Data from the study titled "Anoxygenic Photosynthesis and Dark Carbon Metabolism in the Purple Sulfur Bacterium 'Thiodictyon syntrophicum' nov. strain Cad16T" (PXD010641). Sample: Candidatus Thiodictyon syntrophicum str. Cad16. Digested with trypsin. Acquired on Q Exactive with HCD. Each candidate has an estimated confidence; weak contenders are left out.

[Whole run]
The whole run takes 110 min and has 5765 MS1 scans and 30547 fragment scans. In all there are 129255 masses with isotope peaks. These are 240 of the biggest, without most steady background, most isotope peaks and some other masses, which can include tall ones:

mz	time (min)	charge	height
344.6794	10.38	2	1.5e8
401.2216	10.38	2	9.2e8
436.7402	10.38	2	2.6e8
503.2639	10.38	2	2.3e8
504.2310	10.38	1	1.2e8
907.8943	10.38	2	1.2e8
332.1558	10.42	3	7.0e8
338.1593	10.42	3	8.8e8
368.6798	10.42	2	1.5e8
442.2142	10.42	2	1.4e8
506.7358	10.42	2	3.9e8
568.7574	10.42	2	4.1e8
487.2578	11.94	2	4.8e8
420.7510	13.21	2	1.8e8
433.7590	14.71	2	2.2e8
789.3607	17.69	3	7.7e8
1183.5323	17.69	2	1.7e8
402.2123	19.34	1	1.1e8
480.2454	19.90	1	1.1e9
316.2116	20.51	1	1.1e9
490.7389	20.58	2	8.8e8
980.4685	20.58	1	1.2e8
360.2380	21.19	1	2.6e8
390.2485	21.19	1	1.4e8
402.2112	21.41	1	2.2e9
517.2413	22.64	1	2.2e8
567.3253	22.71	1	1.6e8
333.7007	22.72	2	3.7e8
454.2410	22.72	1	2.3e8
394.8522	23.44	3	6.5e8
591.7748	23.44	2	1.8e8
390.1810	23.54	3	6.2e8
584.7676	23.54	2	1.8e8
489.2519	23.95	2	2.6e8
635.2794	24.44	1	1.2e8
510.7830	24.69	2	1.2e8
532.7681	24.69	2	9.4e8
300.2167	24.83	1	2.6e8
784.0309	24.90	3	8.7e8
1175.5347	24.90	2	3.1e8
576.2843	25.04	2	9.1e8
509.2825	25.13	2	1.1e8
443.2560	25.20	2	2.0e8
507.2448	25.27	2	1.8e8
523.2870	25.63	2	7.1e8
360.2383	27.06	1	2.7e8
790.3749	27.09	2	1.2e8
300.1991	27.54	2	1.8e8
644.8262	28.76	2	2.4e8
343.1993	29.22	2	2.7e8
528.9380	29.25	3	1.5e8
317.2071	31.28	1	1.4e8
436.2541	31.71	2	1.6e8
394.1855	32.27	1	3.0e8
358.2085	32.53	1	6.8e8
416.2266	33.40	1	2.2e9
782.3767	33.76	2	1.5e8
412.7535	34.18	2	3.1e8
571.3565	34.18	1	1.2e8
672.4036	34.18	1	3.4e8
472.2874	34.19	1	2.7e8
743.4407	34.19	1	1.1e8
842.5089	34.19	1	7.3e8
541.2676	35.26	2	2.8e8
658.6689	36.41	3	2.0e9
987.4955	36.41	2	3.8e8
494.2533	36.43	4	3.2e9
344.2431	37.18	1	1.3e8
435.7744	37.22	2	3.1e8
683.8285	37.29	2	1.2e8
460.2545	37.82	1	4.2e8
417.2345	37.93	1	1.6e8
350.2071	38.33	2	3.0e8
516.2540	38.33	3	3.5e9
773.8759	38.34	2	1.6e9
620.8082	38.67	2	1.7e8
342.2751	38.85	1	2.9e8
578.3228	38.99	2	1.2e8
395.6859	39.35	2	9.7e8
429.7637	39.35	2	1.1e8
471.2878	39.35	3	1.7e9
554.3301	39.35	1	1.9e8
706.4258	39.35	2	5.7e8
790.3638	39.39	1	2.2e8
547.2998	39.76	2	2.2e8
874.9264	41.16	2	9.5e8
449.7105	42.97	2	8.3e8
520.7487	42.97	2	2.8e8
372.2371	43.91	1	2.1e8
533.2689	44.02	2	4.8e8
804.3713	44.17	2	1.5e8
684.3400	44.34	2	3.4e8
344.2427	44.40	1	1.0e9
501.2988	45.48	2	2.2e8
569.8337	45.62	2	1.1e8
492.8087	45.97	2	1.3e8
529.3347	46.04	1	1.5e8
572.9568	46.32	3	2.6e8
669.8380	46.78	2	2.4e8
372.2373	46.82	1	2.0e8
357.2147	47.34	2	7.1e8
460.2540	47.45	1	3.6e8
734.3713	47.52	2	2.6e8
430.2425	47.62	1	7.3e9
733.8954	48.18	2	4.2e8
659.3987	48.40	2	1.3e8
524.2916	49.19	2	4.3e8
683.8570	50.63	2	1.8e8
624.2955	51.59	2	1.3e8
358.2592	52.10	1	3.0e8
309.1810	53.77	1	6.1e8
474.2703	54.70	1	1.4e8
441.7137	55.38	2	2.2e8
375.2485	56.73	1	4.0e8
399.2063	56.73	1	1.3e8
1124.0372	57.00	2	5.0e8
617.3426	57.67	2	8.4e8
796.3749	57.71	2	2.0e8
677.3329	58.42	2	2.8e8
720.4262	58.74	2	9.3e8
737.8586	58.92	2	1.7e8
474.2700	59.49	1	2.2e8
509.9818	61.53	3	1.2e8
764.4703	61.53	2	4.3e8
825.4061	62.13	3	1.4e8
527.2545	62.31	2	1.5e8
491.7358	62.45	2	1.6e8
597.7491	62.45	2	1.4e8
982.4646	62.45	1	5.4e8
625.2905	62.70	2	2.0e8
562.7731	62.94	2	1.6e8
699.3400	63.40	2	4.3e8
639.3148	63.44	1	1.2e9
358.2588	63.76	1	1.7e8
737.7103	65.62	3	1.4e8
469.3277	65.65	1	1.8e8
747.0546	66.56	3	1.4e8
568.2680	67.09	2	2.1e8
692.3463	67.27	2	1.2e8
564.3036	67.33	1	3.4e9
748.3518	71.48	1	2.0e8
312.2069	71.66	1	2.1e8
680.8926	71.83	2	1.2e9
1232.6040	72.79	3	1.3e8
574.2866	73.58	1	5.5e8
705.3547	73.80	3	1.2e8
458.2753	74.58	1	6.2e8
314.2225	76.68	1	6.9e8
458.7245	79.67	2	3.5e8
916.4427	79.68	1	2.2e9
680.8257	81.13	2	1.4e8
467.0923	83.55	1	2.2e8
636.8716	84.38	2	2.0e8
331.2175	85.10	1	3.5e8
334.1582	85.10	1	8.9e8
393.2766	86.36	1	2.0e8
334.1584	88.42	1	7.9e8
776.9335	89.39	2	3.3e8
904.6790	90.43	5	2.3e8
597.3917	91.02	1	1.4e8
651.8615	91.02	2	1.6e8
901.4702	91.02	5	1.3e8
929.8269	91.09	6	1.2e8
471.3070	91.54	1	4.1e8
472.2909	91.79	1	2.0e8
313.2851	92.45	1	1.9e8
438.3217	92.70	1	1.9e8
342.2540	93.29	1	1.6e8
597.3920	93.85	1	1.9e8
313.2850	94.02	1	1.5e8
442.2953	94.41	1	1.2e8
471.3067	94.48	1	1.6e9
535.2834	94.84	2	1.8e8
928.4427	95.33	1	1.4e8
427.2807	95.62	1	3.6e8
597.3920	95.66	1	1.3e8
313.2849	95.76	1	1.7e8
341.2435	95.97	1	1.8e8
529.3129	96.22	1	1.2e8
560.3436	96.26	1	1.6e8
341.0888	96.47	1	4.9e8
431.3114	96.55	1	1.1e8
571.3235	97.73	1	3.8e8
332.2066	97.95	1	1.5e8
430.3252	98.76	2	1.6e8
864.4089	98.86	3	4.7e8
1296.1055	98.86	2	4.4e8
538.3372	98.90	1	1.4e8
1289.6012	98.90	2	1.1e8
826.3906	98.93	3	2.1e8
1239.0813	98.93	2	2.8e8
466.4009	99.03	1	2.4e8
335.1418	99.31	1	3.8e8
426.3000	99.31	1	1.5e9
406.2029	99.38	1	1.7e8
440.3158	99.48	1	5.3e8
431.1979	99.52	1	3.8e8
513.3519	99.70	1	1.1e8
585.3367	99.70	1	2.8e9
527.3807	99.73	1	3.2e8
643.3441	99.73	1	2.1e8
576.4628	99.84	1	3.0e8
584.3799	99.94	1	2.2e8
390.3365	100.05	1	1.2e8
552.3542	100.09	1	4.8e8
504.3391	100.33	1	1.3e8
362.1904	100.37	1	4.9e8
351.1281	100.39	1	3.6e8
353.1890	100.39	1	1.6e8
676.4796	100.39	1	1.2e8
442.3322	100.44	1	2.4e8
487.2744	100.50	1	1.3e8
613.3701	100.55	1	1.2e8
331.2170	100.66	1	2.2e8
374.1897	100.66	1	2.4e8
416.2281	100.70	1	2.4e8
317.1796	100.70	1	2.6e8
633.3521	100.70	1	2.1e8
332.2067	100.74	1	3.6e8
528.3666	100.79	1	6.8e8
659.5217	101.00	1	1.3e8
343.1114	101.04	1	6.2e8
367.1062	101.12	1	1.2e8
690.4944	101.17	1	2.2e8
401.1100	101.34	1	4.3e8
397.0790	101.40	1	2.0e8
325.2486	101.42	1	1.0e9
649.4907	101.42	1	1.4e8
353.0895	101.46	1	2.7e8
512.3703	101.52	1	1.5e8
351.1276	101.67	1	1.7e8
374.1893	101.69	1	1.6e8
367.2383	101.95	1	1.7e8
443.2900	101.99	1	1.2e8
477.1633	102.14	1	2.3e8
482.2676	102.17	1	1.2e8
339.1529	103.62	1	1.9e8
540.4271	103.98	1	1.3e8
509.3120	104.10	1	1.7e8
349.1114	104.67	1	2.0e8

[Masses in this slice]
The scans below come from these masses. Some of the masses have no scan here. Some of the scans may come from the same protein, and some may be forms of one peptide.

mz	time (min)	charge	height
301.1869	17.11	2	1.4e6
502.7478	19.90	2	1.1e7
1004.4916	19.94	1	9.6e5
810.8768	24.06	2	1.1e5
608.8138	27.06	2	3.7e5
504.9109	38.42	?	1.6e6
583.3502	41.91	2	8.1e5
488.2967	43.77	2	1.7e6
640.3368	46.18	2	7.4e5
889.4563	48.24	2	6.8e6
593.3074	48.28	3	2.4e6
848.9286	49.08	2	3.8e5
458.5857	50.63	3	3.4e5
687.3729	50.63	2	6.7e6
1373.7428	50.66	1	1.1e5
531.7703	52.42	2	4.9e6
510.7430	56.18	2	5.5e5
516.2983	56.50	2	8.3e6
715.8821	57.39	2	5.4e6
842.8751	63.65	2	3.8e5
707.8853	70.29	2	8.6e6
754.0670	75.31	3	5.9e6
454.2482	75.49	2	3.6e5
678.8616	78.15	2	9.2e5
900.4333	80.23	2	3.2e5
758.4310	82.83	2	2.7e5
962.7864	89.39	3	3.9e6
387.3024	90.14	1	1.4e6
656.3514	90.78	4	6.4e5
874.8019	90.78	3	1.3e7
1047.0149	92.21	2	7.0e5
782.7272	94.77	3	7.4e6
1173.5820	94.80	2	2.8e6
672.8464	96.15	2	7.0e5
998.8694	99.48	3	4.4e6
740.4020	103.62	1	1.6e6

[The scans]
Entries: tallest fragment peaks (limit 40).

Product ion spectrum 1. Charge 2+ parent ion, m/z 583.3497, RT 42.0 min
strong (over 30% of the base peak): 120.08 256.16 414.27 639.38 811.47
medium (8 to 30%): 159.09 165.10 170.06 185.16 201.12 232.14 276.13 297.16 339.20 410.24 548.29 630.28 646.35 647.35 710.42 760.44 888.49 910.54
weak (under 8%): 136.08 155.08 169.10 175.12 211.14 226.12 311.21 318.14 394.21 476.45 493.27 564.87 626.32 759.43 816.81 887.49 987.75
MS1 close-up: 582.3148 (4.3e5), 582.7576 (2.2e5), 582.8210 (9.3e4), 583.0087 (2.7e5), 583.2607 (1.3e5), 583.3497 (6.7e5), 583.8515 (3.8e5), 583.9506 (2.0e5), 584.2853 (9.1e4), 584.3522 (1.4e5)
Fragment annotation: y7 = 639.38, b3 = 256.16, y9 = 811.47, y4 = 414.27, y8 = 710.42, APGA internal = 297.16, y10 = 910.54, APAV internal = 339.20, VT internal = 201.12, AP internal = 169.10, APG internal = 226.12, PG internal = 155.08, PGAPAV internal = 493.27, PGAPA internal = 394.21
Peptide: AALVTAPGAPAVK 0.90

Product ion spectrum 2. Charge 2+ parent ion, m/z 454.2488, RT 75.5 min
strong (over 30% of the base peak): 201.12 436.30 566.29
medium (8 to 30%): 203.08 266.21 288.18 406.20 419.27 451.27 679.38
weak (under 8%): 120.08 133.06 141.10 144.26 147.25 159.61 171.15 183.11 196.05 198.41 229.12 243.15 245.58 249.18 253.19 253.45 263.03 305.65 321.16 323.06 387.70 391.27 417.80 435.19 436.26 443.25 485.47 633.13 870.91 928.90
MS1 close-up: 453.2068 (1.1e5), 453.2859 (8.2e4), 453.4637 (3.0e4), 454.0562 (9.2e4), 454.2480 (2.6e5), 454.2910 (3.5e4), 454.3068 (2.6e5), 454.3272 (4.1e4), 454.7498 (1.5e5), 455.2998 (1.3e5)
Fragment annotation: a2 = 201.12, y4 = 566.29, y5 = 679.38, y3 = 451.27, b2 = 229.12, y2-17 = 321.16
Peptide: DLLDLYR 0.50

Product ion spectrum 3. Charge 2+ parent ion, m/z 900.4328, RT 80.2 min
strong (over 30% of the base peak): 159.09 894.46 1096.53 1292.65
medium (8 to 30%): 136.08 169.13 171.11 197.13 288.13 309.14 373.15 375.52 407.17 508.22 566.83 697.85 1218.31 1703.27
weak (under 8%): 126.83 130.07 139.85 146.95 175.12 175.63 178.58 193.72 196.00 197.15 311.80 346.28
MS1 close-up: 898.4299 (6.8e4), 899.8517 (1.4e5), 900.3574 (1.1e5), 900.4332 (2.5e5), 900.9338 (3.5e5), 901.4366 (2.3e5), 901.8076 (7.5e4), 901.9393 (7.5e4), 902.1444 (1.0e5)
Fragment annotation: y12 = 1292.65, Imm-W = 159.09, y10 = 1096.53, y8 = 894.46, b4 = 508.22, PV internal = 197.13, b3 = 407.17, PV-28 internal = 169.13, Imm-Y = 136.08, WT internal = 288.13, y1 = 175.12
Peptide: YGWTPVSDTGEATLFR 0.90

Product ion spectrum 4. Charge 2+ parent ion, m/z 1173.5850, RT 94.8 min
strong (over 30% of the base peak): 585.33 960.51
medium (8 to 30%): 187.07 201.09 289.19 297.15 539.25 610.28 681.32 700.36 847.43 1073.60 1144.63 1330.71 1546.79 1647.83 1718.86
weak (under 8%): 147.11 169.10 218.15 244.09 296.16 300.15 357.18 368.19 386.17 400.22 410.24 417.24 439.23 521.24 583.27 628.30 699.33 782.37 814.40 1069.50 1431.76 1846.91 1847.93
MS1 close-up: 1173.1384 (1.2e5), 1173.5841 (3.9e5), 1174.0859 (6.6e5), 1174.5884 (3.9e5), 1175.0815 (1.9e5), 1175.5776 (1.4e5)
Fragment annotation: y6 = 585.33, y9 = 960.51, y8 = 847.43, y11 = 1144.63, y10 = 1073.60, y7 = 700.36, PAQ internal = 297.15, y15 = 1647.83, y16 = 1718.86, b8-18 = 681.32, y12 = 1330.71, b7-18 = 610.28, GE internal = 187.07, y3 = 289.19, b6-18 = 539.25, b2 = 201.09, y14 = 1546.79, PAQAA internal = 439.23, b3-18 = 296.16, GEG internal = 244.09, PAQA internal = 368.19, b8 = 699.33, LGEG internal = 357.18, y13 = 1431.76, b7 = 628.30, b9-18 = 782.37, LGE internal = 300.15, y18 = 1846.91, y4-17 = 400.22, y4 = 417.24, PA internal = 169.10, y2 = 218.15, y1 = 147.11
Peptide: EALGEGAATDTWAILFDPAQAAK 0.99

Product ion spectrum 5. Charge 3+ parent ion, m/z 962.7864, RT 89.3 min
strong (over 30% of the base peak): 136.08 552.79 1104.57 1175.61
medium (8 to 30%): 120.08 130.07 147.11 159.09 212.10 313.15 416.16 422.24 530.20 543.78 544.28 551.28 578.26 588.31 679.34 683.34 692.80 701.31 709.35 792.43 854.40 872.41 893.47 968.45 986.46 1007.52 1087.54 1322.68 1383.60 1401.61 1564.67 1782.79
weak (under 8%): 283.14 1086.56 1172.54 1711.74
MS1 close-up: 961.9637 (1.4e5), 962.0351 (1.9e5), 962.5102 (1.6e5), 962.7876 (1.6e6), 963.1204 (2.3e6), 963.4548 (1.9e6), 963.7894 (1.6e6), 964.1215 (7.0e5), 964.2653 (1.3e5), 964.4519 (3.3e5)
Fragment annotation: y9 = 1104.57, Imm-Y = 136.08, y9^2 = 552.79, y10 = 1175.61, Imm-F = 120.08, Imm-W = 159.09, b11 = 1401.61, y7 = 893.47, y8 = 1007.52, y11 = 1322.68, b11^2 = 701.31, y5 = 679.34, b8 = 986.46, y3 = 422.24, PN internal = 212.10, b6 = 709.35, b7 = 872.41, PNT internal = 313.15, b5-18 = 578.26, y4 = 551.28, y10^2 = 588.31, y9-17^2 = 544.28, y6 = 792.43, y9-17 = 1087.54, y9-18^2 = 543.78, b12 = 1564.67, PNTLQE internal = 683.34, b7-18 = 854.40, WND internal = 416.16, b14 = 1782.79, b8-18 = 968.45, b11-18 = 1383.60, y1 = 147.11, NWND internal = 530.20, b11-17^2 = 692.80, b13 = 1711.74, y9-18 = 1086.56, b9 = 1172.54
Peptide: EETVHLYNWNDYFAPNTLQEFQK 0.99

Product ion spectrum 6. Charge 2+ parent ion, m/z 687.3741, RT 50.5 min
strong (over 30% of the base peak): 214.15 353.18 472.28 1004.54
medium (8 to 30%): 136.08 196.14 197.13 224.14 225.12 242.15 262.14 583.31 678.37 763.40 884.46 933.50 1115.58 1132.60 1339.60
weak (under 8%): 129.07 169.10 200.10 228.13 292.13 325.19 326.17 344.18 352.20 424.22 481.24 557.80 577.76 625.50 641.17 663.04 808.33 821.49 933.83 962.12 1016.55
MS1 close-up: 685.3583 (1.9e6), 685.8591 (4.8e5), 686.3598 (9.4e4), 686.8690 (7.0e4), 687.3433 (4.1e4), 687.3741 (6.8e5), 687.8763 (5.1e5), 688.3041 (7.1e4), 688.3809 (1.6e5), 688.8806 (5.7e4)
Fragment annotation: y4 = 472.28, b3-17 = 353.18, a2 = 214.15, y9 = 1004.54, parent-18^2 = 678.37, y8 = 933.50, y2 = 262.14, b2 = 242.15, y10 = 1132.60, b2-18 = 224.14, y6 = 763.40, b2-17 = 225.12, y10-17 = 1115.58, b8-18 = 884.46, Imm-Y = 136.08, y5-17 = 583.31, b5-17 = 481.24, y10-18^2 = 557.80, PLD internal = 326.17, AG internal = 129.07, b3-18 = 352.20, b4-17 = 424.22, QA internal = 200.10, YQ internal = 292.13
Peptide: QIQAGLYQPLDK 0.99

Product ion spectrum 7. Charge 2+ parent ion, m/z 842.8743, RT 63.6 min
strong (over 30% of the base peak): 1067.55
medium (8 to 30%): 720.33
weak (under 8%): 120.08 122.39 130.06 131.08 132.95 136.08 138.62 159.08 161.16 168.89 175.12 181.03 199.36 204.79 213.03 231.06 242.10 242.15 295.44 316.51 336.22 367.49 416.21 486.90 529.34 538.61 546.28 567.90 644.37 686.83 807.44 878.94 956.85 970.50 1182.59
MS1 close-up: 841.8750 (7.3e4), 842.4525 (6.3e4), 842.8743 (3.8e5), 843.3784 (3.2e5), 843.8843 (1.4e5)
Fragment annotation: y8 = 1067.55, y6 = 807.44, y5 = 644.37, y7 = 970.50, b2 = 159.08, y4 = 529.34, y9 = 1182.59, QL internal = 242.15, y1 = 175.12, Imm-Y = 136.08, DD internal = 231.06, a2 = 131.08
Peptide: SADDNDPYYDQLIR 0.99

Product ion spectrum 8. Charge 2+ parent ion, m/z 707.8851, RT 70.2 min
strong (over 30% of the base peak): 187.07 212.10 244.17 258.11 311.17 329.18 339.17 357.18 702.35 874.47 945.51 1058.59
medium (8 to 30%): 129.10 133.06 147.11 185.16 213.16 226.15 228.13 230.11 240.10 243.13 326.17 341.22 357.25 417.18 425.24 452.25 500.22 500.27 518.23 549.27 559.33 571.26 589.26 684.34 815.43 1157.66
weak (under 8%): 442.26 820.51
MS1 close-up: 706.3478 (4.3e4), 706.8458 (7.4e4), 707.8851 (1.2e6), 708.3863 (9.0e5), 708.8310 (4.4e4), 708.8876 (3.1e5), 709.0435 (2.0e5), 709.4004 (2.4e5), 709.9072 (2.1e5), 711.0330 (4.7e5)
Fragment annotation: y2 = 244.17, b3 = 258.11, y9 = 945.51, y10 = 1058.59, b4-18 = 339.17, a4 = 329.18, y8 = 874.47, b2 = 187.07, b4 = 357.18, b3-18 = 240.10, y11 = 1157.66, y3 = 357.25, y1-18 = 129.10, b5-18 = 452.25, GAV internal = 228.13, GAVL internal = 341.22, VL-28 internal = 185.16, y5 = 559.33, DVMA internal = 417.18, y2-18 = 226.15, y1 = 147.11, a3 = 230.11, VL internal = 213.16
Peptide: EGAVLATDVMAIPK 0.99

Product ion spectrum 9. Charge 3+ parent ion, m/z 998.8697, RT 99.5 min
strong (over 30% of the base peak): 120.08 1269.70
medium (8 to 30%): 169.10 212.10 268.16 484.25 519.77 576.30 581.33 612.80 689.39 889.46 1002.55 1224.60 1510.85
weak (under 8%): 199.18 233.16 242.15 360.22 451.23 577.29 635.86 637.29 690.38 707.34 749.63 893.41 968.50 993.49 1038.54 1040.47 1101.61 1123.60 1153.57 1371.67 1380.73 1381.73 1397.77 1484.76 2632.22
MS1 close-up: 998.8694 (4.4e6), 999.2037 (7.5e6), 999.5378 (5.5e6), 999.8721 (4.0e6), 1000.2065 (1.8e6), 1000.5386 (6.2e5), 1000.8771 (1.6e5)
Fragment annotation: y12 = 1269.70, Imm-F = 120.08, PN internal = 212.10, y8 = 889.46, b13 = 1224.60, PAV internal = 268.16, AP internal = 169.10, y5 = 576.30, y6 = 689.39, y9 = 1002.55, PAVIAE internal = 581.33, y14 = 1510.85, y13-17 iso1 = 1381.73, y13 = 1397.77, b7 = 637.29, b11 = 1040.47, y10 = 1101.61, y13-18^2 = 690.38, b12 = 1153.57, y13-17 = 1380.73, LQ internal = 242.15, y3 = 360.22, PNPAA internal = 451.23, b14 = 1371.67, b15 = 1484.76, b10 = 893.41
Peptide: DAPNPAAANAFIAFILQPAVIAEITDNVK 0.99

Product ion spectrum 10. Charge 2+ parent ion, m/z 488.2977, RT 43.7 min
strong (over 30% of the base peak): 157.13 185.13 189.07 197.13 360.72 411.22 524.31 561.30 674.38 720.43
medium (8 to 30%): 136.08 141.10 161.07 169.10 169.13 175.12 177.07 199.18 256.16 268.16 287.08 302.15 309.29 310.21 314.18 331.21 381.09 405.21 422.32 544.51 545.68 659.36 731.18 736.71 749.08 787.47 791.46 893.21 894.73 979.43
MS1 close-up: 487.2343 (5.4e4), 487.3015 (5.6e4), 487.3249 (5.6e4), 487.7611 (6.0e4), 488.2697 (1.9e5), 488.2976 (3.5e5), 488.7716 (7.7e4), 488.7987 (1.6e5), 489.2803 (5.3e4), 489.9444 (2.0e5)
Fragment annotation: b2 = 185.13, y6 = 720.43, y6^2 = 360.72, a2 = 157.13, PV internal = 197.13, y4 = 524.31, y3 = 411.22, PVI internal = 310.21, y7 = 791.46, b3 = 256.16, PV-28 internal = 169.13, AP internal = 169.10, APV internal = 268.16, AP-28 internal = 141.10, Imm-Y = 136.08
Peptide: LAAPVIYTK 0.98

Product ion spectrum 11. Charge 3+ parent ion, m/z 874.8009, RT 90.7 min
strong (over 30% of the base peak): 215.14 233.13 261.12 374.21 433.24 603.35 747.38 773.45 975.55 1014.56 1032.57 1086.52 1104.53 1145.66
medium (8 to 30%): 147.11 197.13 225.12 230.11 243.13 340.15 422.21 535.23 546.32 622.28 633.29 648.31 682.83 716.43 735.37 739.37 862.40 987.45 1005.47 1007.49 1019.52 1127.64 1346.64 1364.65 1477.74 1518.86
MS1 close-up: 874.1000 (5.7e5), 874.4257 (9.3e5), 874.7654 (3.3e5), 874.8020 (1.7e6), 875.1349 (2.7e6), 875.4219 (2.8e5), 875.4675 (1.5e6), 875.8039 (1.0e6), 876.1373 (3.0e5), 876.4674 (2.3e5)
Fragment annotation: y11 = 1032.57, y8 = 773.45, y6 = 603.35, b10 = 1104.53, PY internal = 261.12, PYL internal = 374.21, PY-28 internal = 233.13, y4 = 433.24, b10-18 = 1086.52, a2 = 215.14, y12 = 1145.66, y11-18 = 1014.56, y10 = 975.55, b2-18 = 225.12, PDNAHL internal = 648.31, y7 = 716.43, b9-18 = 987.45, VP internal = 197.13, b9 = 1005.47, y12-18 = 1127.64, b12 = 1364.65, b13^2 = 739.37, b13 = 1477.74, b12-18 = 1346.64, y5 = 546.32, b12^2 = 682.83, b3-18 = 340.15, y15 = 1518.86, PDNAH internal = 535.23, b2 = 243.13, y1 = 147.11
Peptide: ELDPDNAHLVPYLLGTTGLGINTAK 0.99
Probably co-isolated: EIAQVGTISANSDDSIGNIIAEAM(+15.99)GK (3+), giving y4 = 422.21, y6 = 622.28, y7 = 735.37, y10 = 1019.52

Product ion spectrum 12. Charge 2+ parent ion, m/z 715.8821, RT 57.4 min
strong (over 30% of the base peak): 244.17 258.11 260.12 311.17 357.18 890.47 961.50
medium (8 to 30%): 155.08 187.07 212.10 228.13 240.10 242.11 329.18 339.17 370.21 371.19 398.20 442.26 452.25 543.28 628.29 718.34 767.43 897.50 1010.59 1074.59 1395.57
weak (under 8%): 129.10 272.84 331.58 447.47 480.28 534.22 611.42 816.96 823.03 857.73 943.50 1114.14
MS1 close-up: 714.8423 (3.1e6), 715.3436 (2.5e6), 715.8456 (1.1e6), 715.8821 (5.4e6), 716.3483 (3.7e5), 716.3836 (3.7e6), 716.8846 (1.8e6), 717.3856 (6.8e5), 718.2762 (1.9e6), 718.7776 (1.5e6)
Relative to scan 8, this peptide measures about 15.99 Da heavier. The peaks in common include that scan's b2, b3, b4 and y2. Shifted by that mass: that scan's y8 to 890.47, y9 to 961.50, y10 to 1074.59.
Fragment annotation: b3 = 258.11, y9 = 961.50, y2 = 244.17, y8 = 890.47, b4 = 357.18, y10 = 1074.59, y10-64 = 1010.59, GAV internal = 228.13, a4 = 329.18, b3-18 = 240.10, b4-18 = 339.17, y9-64 = 897.50, b5-18 = 452.25, b2 = 187.07, y1-18 = 129.10
Peptide: EGAVLATDVM(+15.99)AIPK 0.90

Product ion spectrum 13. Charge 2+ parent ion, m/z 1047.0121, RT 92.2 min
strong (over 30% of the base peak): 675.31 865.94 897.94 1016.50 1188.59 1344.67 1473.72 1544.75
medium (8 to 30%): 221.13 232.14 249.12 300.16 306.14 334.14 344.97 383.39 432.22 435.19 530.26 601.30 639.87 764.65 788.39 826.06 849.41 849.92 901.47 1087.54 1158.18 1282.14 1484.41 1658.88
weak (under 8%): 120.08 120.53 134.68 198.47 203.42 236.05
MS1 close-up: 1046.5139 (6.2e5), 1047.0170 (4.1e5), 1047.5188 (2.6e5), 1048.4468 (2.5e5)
Fragment annotation: y12 = 1188.59, y14 = 1344.67, y15 = 1473.72, y7 = 675.31, y16 = 1544.75, y10 = 1016.50, y11 = 1087.54, GEL internal = 300.16, y4 = 432.22, b3 = 306.14, b6-18 = 601.30, b2 = 249.12, a2 = 221.13, y8 = 788.39, y9 = 901.47, y2 = 232.14, b4 = 435.19, FGE internal = 334.14, b5-18 = 530.26, Imm-F = 120.08
Peptide: TFGELAEGVTADLIGADAEGR with an M+1 precursor 0.99

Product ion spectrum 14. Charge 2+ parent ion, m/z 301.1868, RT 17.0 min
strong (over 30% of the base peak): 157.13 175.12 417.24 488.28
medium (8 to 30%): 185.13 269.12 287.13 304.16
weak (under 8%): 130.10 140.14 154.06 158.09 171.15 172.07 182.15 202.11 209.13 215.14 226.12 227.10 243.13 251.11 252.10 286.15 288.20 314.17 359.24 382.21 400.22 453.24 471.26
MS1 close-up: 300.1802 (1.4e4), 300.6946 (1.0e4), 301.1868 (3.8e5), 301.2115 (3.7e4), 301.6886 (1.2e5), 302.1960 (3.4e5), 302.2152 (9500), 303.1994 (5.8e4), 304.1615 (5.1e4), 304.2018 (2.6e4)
Fragment annotation: y6 = 488.28, y5 = 417.24, a2 = 157.13, b2 = 185.13, y5-17 = 400.22, y6-17 = 471.26, y5^2 = 209.13
Peptide: LAAAGAK 0.60

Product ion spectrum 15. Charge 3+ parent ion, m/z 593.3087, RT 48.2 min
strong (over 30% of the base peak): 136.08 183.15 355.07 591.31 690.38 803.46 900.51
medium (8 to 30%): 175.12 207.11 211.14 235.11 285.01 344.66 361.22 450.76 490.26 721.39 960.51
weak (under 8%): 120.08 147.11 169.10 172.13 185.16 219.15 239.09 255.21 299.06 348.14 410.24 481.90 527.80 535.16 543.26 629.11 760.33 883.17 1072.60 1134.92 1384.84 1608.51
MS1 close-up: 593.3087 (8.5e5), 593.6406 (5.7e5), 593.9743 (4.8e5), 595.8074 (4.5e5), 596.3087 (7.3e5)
Fragment annotation: y8 = 900.51, y6 = 690.38, y5 = 591.31, Imm-Y = 136.08, PL-28 internal = 183.15, y7 = 803.46, a2 = 207.11, PL internal = 211.14, y3 = 361.22, y8^2 = 450.76, y4 = 490.26, y1 = 175.12, b2 = 235.11, b8-17 = 760.33, y10 = 1072.60, y10-18^2 = 527.80
Peptide: YANANTAATPLVTESVR 0.99

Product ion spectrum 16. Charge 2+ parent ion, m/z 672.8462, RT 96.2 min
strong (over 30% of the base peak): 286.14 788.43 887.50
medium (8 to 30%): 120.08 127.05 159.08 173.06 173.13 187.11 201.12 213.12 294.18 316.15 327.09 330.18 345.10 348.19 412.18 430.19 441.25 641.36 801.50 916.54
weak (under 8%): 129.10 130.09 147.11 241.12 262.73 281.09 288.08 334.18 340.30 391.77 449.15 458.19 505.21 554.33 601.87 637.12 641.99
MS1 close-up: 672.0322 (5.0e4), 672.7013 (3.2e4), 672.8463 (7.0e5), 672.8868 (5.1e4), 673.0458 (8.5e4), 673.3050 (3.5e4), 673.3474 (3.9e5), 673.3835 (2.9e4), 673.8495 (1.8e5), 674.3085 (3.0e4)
Fragment annotation: y7 = 887.50, y6 = 788.43, DGL internal = 286.14, y3 = 441.25, b2 = 173.06, a5 = 430.19, SL-28 internal = 173.13, Imm-F = 120.08, SL internal = 201.12, y2 = 294.18, b4-18 = 327.09, FSL-18 internal = 330.18, b4 = 345.10, FSL internal = 348.19, y5 = 641.36, y4 = 554.33, b3 = 288.08, y1-17 = 130.09, y1 = 147.11, y1-18 = 129.10, b5 = 458.19, VFS internal = 334.18
Peptide: GDDGLVFSLFFK 0.99

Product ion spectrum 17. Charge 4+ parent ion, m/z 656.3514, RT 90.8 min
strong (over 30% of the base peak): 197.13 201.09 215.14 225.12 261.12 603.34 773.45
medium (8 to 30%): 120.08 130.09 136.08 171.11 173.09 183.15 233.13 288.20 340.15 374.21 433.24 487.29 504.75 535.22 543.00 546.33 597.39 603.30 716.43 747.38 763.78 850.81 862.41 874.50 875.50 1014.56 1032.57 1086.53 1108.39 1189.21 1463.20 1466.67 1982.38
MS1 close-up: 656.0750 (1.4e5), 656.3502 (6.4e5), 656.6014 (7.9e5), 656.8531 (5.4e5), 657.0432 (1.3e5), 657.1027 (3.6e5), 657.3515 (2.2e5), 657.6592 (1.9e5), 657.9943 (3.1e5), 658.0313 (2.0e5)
The same neutral mass as scan 11, at another charge and at about the same time. The peaks in common include that scan's y4, y5, y6, y7, y8 and y11.
Fragment annotation: y6 = 603.34, VP internal = 197.13, b2-18 = 225.12, y8 = 773.45, a2 = 215.14, PY internal = 261.12, b10-18 = 1086.53, y7 = 716.43, y11-18 = 1014.56, y4 = 433.24, PY-28 internal = 233.13, y11 = 1032.57, b3-18 = 340.15, y1-17 = 130.09, y5 = 546.33, TA internal = 173.09, PYL internal = 374.21, y9 iso1 = 875.50, PDNAH internal = 535.22, Imm-Y = 136.08, y9 = 874.50, PYLL internal = 487.29, LG internal = 171.11
Peptide: ELDPDNAHLVPYLLGTTGLGINTAK 0.90

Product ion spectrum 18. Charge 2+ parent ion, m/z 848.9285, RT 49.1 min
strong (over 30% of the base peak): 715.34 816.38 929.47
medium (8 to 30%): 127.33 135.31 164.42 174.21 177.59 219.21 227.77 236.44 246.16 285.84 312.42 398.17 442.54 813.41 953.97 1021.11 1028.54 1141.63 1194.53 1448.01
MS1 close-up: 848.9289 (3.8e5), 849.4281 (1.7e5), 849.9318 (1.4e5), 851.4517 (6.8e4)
Fragment annotation: y6 = 715.34, y8 = 929.47, y7 = 816.38, y9 = 1028.54, y16^2 = 813.41, y10 = 1141.63, PGGGE internal = 398.17, y2 = 246.16
Peptide: APGGGESIVLTPDQEAR 0.90

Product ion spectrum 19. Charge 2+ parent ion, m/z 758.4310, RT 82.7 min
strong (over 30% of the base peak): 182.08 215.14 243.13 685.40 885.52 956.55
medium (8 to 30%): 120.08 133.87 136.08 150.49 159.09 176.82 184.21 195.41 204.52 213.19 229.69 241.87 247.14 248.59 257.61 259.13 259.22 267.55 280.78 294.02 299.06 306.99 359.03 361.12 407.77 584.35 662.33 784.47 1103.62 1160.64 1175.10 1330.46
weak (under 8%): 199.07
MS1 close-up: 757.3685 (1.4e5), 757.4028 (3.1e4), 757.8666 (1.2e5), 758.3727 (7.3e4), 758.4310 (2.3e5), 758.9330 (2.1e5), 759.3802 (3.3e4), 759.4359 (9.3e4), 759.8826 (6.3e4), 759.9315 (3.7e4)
Fragment annotation: y7 = 685.40, y9 = 885.52, y10 = 956.55, b2 = 243.13, a2 = 215.14, y12 = 1160.64, y11 = 1103.62, Imm-F = 120.08, y6 = 584.35, y8 = 784.47
Peptide: LELGFATVTAPIAGR 0.99

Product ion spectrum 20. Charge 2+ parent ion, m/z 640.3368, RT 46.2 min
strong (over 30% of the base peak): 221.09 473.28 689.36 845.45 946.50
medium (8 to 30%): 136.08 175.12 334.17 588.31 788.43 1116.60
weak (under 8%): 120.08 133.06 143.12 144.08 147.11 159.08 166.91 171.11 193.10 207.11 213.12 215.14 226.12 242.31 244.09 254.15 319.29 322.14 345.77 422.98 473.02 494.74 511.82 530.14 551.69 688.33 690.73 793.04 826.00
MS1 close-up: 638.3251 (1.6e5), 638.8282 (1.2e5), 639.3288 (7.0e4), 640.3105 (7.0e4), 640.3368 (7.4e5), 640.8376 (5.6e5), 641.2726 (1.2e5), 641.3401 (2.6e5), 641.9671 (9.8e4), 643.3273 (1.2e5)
Fragment annotation: y8 = 845.45, y6 = 689.36, y9 = 946.50, b2 = 221.09, y4 = 473.28, Imm-Y = 136.08, y5 = 588.31, y11 = 1116.60, y7 = 788.43, y1 = 175.12, b3 = 334.17, LT internal = 215.14, a2 = 193.10, GL internal = 171.11, GL-28 internal = 143.12, TG internal = 159.08
Peptide: YGLTGVTDAQVR 0.99

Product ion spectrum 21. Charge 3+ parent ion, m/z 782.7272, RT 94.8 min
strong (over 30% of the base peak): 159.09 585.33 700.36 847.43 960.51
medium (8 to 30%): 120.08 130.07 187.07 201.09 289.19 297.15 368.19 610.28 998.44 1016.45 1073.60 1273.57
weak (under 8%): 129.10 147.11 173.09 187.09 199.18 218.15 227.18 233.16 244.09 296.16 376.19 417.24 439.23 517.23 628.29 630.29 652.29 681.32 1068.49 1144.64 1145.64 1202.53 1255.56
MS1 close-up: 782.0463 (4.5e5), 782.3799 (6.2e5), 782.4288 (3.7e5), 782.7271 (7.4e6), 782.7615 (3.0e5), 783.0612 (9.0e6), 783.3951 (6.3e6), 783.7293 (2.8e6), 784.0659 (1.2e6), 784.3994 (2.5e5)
Same neutral mass as scan 4, at another charge and at about the same time. Shared peaks include that scan's y3, y4, y6, y7, y8, y9, y10 and y11.
Fragment annotation: y6 = 585.33, y8 = 847.43, Imm-W = 159.09, y9 = 960.51, y7 = 700.36, PAQ internal = 297.15, b11-18 = 998.44, b13 = 1273.57, y10 = 1073.60, b11 = 1016.45, b2 = 201.09, PAQA internal = 368.19, y3 = 289.19, Imm-F = 120.08, b7-18 = 610.28, GE internal = 187.07, b13-18 = 1255.56, IL-28 internal = 199.18, b3-18 = 296.16, y1-18 = 129.10, y4 = 417.24, a2 = 173.09, b8-18 = 681.32, PAQAA internal = 439.23, y1 = 147.11, IL internal = 227.18, b12 = 1202.53, b7 = 628.29, LFD internal = 376.19, y2 = 218.15, GEG internal = 244.09, y11 = 1144.64
Peptide: EALGEGAATDTWAILFDPAQAAK 0.99

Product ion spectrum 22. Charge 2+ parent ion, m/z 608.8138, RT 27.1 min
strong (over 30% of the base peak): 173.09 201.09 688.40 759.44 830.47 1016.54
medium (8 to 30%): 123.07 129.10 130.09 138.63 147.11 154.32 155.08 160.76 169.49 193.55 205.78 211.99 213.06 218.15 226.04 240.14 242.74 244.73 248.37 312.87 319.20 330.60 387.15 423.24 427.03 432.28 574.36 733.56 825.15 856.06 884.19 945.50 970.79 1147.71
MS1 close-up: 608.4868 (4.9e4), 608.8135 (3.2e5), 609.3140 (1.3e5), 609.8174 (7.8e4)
Fragment annotation: a2 = 173.09, b2 = 201.09, y8 = 759.44, y9 = 830.47, y11 = 1016.54, y7 = 688.40, y3 = 319.20, y10 = 945.50, y1-18 = 129.10, y1 = 147.11, y6 = 574.36, y4 = 432.28, b4 = 387.15, y2 = 218.15, y1-17 = 130.09
Peptide: AEADAANAALTAK 0.99

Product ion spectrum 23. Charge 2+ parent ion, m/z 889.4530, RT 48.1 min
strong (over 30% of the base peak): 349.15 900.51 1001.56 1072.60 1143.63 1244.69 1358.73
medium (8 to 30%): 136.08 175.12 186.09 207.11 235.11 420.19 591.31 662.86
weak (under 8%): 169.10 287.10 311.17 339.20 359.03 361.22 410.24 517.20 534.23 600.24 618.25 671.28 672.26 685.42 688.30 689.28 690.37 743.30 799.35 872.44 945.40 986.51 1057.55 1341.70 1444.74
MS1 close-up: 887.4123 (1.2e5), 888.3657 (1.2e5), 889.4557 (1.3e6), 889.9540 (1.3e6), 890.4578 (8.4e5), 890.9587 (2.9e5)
The same neutral mass as scan 15, at another charge and at about the same time. Shared peaks include scan 15's b2, y1, y3, y5, y6, y8 and y10.
Fragment annotation: y8 = 900.51, y10 = 1072.60, y11 = 1143.63, b3 = 349.15, y9 = 1001.56, y13 = 1358.73, y12 = 1244.69, Imm-Y = 136.08, y5 = 591.31, b2 = 235.11, a2 = 207.11, y1 = 175.12, AN internal = 186.09, b4 = 420.19, b6-17 = 618.25, b5 = 534.23, y3 = 361.22, y6 = 690.37, b7-18 = 688.30, y13-17 = 1341.70, b5-17 = 517.20, b7-17 = 689.28
Peptide: YANANTAATPLVTESVR 0.90

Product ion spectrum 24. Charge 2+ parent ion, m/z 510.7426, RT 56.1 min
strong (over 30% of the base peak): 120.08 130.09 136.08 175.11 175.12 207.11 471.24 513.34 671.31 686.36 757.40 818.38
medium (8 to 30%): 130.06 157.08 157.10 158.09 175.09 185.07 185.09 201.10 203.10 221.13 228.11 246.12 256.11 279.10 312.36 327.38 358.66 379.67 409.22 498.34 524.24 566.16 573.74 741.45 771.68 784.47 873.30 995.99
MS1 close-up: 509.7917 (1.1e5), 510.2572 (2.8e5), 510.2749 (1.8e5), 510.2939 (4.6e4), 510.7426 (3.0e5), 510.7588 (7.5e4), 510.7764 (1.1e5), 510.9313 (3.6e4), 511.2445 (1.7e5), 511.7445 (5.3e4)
Fragment annotation: y6 = 818.38, y5 = 671.31, Imm-Y = 136.08, y1 = 175.12, Imm-F = 120.08, a2 = 175.11, y4 = 524.24, y3 = 409.22, b2 = 203.10, b2-18 = 185.09, y1-17 = 158.09
Peptide: TTFFDAYR 0.99

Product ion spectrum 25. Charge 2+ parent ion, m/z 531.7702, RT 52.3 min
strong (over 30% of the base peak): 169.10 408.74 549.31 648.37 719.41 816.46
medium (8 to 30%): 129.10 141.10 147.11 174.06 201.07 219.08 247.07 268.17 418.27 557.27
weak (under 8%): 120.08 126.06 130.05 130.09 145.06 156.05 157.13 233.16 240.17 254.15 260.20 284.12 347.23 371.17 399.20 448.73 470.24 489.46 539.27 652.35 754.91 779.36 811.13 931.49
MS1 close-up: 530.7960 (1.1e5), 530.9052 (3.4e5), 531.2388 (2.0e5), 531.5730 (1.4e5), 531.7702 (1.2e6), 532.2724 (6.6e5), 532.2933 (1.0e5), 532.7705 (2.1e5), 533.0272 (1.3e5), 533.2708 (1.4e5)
Fragment annotation: y8^2 = 408.74, y8 = 816.46, y7 = 719.41, y6 = 648.37, y5 = 549.31, PA internal = 169.10, PA-28 internal = 141.10, b2 = 247.07, PAV internal = 268.17, y4 = 418.27, y1 = 147.11, a2 = 219.08, y1-18 = 129.10, PAVMAS internal = 557.27, y2 = 260.20, y3 = 347.23, PAVM internal = 399.20, PAVMA internal = 470.24, DPA internal = 284.12, y1-17 = 130.09, y9 = 931.49
Peptide: MDPAVMASLK 0.99

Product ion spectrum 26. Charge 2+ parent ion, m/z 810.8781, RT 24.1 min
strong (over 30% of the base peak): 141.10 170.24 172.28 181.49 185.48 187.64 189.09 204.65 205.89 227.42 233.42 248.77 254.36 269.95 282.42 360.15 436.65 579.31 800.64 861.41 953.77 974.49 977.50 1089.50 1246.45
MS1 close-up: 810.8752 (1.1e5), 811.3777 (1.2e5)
Fragment annotation: y9 = 974.49, y8 = 861.41, y10 = 1089.50, b2 = 189.09
Peptide: TSSQQDLDTAQAAER 0.90

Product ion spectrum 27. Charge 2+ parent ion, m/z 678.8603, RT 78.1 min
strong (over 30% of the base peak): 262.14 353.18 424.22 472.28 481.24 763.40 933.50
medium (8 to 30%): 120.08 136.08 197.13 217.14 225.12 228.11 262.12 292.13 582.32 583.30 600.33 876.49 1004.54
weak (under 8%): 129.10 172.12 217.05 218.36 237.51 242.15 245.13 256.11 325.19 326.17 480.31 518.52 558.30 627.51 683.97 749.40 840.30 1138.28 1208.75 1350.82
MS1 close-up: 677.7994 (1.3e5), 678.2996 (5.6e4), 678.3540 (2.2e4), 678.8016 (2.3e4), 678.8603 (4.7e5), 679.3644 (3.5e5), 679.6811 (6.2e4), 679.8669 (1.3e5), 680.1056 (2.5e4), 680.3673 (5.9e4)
Compared with scan 6, this peptide measures about 17.03 Da lighter. The peaks in common include scan 6's y2, y4, y6, y8 and y9. Moved by the same mass: that scan's b2 to 225.12.
Fragment annotation: y4 = 472.28, b3 = 353.18, b5 = 481.24, y6 = 763.40, b4 = 424.22, y8 = 933.50, y2 = 262.14, a2 = 197.13, Imm-Y = 136.08, YQ internal = 292.13, y7 = 876.49, b2 = 225.12, y5-18 = 582.32, y9 = 1004.54, y5 = 600.33, y5-17 = 583.30, a3 = 325.19, PLD internal = 326.17, IQ internal = 242.15, y1-18 = 129.10
Peptide: (-17.03)-QIQAGLYQPLDK 0.99

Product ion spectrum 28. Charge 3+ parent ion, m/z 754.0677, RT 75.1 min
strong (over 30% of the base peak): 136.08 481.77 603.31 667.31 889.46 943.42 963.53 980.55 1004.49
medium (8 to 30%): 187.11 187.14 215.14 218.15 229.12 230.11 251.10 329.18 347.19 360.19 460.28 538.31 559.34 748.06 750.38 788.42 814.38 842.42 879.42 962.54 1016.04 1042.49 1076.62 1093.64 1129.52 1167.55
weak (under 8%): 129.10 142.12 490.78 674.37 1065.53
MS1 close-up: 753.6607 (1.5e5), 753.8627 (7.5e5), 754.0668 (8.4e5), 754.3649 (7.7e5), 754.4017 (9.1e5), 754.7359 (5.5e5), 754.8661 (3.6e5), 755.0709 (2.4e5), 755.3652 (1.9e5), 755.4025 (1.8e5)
Fragment annotation: Imm-Y = 136.08, b9-17 = 963.53, b9-18^2 = 481.77, y9 = 1004.49, y8 = 889.46, b9 = 980.55, y10 = 1167.55, y4 = 460.28, b10-17 = 1076.62, y2 = 218.15, b5-18 = 538.31, y5 = 559.34, y7 = 788.42, y18^2 = 1016.04, parent-18^3 = 748.06, y3 = 347.19, LD internal = 229.12, b2 = 230.11, b10 = 1093.64, b9-18 = 962.54, b15-18^2 = 842.42, y3-18 = 329.18, b9^2 = 490.78, y6 = 674.37, y1-18 = 129.10
Peptide: QTGIRPVLDLYDTNDVLEAK 0.99
Probably co-isolated: LTYSVEFPM(+15.99)FEK (2+), giving b2 = 215.14, y5 = 667.31, y6 = 814.38, y7 = 943.42, y8 = 1042.49, y9 = 1129.52

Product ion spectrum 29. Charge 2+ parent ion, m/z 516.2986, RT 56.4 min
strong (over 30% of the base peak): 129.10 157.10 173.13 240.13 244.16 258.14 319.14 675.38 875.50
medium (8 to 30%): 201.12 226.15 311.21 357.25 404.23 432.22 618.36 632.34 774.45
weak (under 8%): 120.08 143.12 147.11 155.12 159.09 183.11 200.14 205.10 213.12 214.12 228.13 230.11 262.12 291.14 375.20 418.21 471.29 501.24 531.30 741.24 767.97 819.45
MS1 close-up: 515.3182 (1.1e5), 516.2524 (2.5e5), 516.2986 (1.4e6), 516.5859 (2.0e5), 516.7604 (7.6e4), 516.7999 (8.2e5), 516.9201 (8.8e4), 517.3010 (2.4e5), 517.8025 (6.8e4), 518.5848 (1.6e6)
Fragment annotation: y6 = 675.38, y2 = 244.16, a2 = 129.10, VT-28 internal = 173.13, b3-18 = 240.13, GFN internal = 319.14, y8 = 875.50, b2 = 157.10, b3 = 258.14, VT internal = 201.12, y7 = 774.45, GFNI internal = 432.22, y5 = 618.36, y3 = 357.25, y2-18 = 226.15, y1 = 147.11, Imm-F = 120.08, FN internal = 262.12, VT-18 internal = 183.11, VGFN internal = 418.21, NI internal = 228.13, GF internal = 205.10, NI-28 internal = 200.14, y4 = 471.29, FNI internal = 375.20
Peptide: GVTVGFNIPK 0.99

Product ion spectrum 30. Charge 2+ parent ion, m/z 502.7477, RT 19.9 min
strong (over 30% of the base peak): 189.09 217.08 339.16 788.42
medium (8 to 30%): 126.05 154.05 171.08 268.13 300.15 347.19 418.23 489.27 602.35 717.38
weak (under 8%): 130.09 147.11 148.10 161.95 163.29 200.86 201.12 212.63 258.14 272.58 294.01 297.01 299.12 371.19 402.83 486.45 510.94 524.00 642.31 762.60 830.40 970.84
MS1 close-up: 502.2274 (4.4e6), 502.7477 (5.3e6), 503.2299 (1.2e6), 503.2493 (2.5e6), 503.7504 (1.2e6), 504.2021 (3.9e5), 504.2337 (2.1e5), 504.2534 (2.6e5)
Fragment annotation: a2 = 189.09, y8 = 788.42, b2 = 217.08, y6 = 602.35, y5 = 489.27, y4 = 418.23, y3 = 347.19, y7 = 717.38, ADL internal = 300.15, ADLA internal = 371.19, y2-18 = 258.14, y1-17 = 130.09, y1 = 147.11
Peptide: SEADLAAAEK 0.99

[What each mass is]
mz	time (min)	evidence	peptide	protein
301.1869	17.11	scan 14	LAAAGAK (uncertain)	Efflux transporter periplasmic adaptor subunit (A0A2K8UJ74), if the peptide is right
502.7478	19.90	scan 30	SEADLAAAEK	Putrescine-binding periplasmic protein (A0A2K8UGL1)
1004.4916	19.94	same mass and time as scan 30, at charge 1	SEADLAAAEK	Putrescine-binding periplasmic protein (A0A2K8UGL1)
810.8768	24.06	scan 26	TSSQQDLDTAQAAER	Efflux transporter periplasmic adaptor subunit (A0A2K8UJ74)
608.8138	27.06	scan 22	AEADAANAALTAK	Efflux transporter periplasmic adaptor subunit (A0A2K8UJ74)
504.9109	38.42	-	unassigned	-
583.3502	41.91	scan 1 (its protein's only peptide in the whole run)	AALVTAPGAPAVK	Photosynthetic complex assembly protein PuhC (A0A2K8UIW3) (rests on one peptide)
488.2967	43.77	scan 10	LAAPVIYTK	Uncharacterized protein (A0A2K8UAC7)
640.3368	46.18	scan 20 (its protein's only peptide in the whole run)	YGLTGVTDAQVR	ABC transporter (A0A2K8U916) (rests on one peptide)
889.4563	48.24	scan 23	YANANTAATPLVTESVR	Putrescine-binding periplasmic protein (A0A2K8UGL1)
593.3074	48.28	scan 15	YANANTAATPLVTESVR	Putrescine-binding periplasmic protein (A0A2K8UGL1)
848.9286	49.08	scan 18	APGGGESIVLTPDQEAR	hisZ
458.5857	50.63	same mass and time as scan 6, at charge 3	QIQAGLYQPLDK	Putrescine-binding periplasmic protein (A0A2K8UGL1)
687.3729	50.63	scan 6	QIQAGLYQPLDK	Putrescine-binding periplasmic protein (A0A2K8UGL1)
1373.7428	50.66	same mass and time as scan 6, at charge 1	QIQAGLYQPLDK	Putrescine-binding periplasmic protein (A0A2K8UGL1)
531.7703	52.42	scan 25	MDPAVMASLK	Putrescine-binding periplasmic protein (A0A2K8UGL1)
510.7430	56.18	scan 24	TTFFDAYR	Uncharacterized protein (A0A2K8UAC7)
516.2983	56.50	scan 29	GVTVGFNIPK	Putrescine-binding periplasmic protein (A0A2K8UGL1)
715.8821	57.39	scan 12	EGAVLATDVM(+15.99)AIPK	Putrescine-binding periplasmic protein (A0A2K8UGL1)
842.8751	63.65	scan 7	SADDNDPYYDQLIR	Uncharacterized protein (A0A2K8UAC7)
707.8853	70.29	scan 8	EGAVLATDVMAIPK	Putrescine-binding periplasmic protein (A0A2K8UGL1)
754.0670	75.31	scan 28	QTGIRPVLDLYDTNDVLEAK	Putrescine-binding periplasmic protein (A0A2K8UGL1)
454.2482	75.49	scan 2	DLLDLYR (uncertain)	hisZ, if the peptide is right
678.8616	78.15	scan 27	(-17.03)-QIQAGLYQPLDK	Putrescine-binding periplasmic protein (A0A2K8UGL1)
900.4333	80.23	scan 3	YGWTPVSDTGEATLFR	Uncharacterized protein (A0A2K8UAC7)
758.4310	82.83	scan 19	LELGFATVTAPIAGR	Efflux transporter periplasmic adaptor subunit (A0A2K8UJ74)
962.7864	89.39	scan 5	EETVHLYNWNDYFAPNTLQEFQK	Putrescine-binding periplasmic protein (A0A2K8UGL1)
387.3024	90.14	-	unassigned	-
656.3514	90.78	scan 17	ELDPDNAHLVPYLLGTTGLGINTAK	Putrescine-binding periplasmic protein (A0A2K8UGL1)
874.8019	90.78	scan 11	ELDPDNAHLVPYLLGTTGLGINTAK	Putrescine-binding periplasmic protein (A0A2K8UGL1)
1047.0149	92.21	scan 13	TFGELAEGVTADLIGADAEGR with an M+1 precursor	Uncharacterized protein (A0A2K8UAC7)
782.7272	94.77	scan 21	EALGEGAATDTWAILFDPAQAAK	Putrescine-binding periplasmic protein (A0A2K8UGL1)
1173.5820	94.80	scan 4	EALGEGAATDTWAILFDPAQAAK	Putrescine-binding periplasmic protein (A0A2K8UGL1)
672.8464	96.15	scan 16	GDDGLVFSLFFK	Uncharacterized protein (A0A2K8UAC7)
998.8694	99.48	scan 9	DAPNPAAANAFIAFILQPAVIAEITDNVK	Putrescine-binding periplasmic protein (A0A2K8UGL1)
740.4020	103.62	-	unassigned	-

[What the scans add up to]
- Scans 3, 7, 10, 13, 16 and 24: 6 peptides of Uncharacterized protein (THSYN_17295, A0A2K8UAC7, Candidatus Thiodictyon). These scans cover residues 47-54, 167-175, 214-225, 355-375, 395-408 and 446-461 of its 497 residues.
- Scans 4, 5, 6, 8, 9, 11, 12, 15, 17, 21, 23, 25, 27, 28, 29 and 30: 11 peptides of Putrescine-binding periplasmic protein (THSYN_07855, A0A2K8UGL1, Candidatus Thiodictyon). These scans cover residues 11-53, 75-86, 95-129, 132-154, 185-194 and 243-312 of its 352 residues.
- Scans 19, 22 and 26: 3 peptides of Efflux transporter periplasmic adaptor subunit (THSYN_32315, A0A2K8UJ74, Candidatus Thiodictyon). These scans cover residues 116-128, 138-152 and 170-184 of its 404 residues. Scan 14 may belong here too.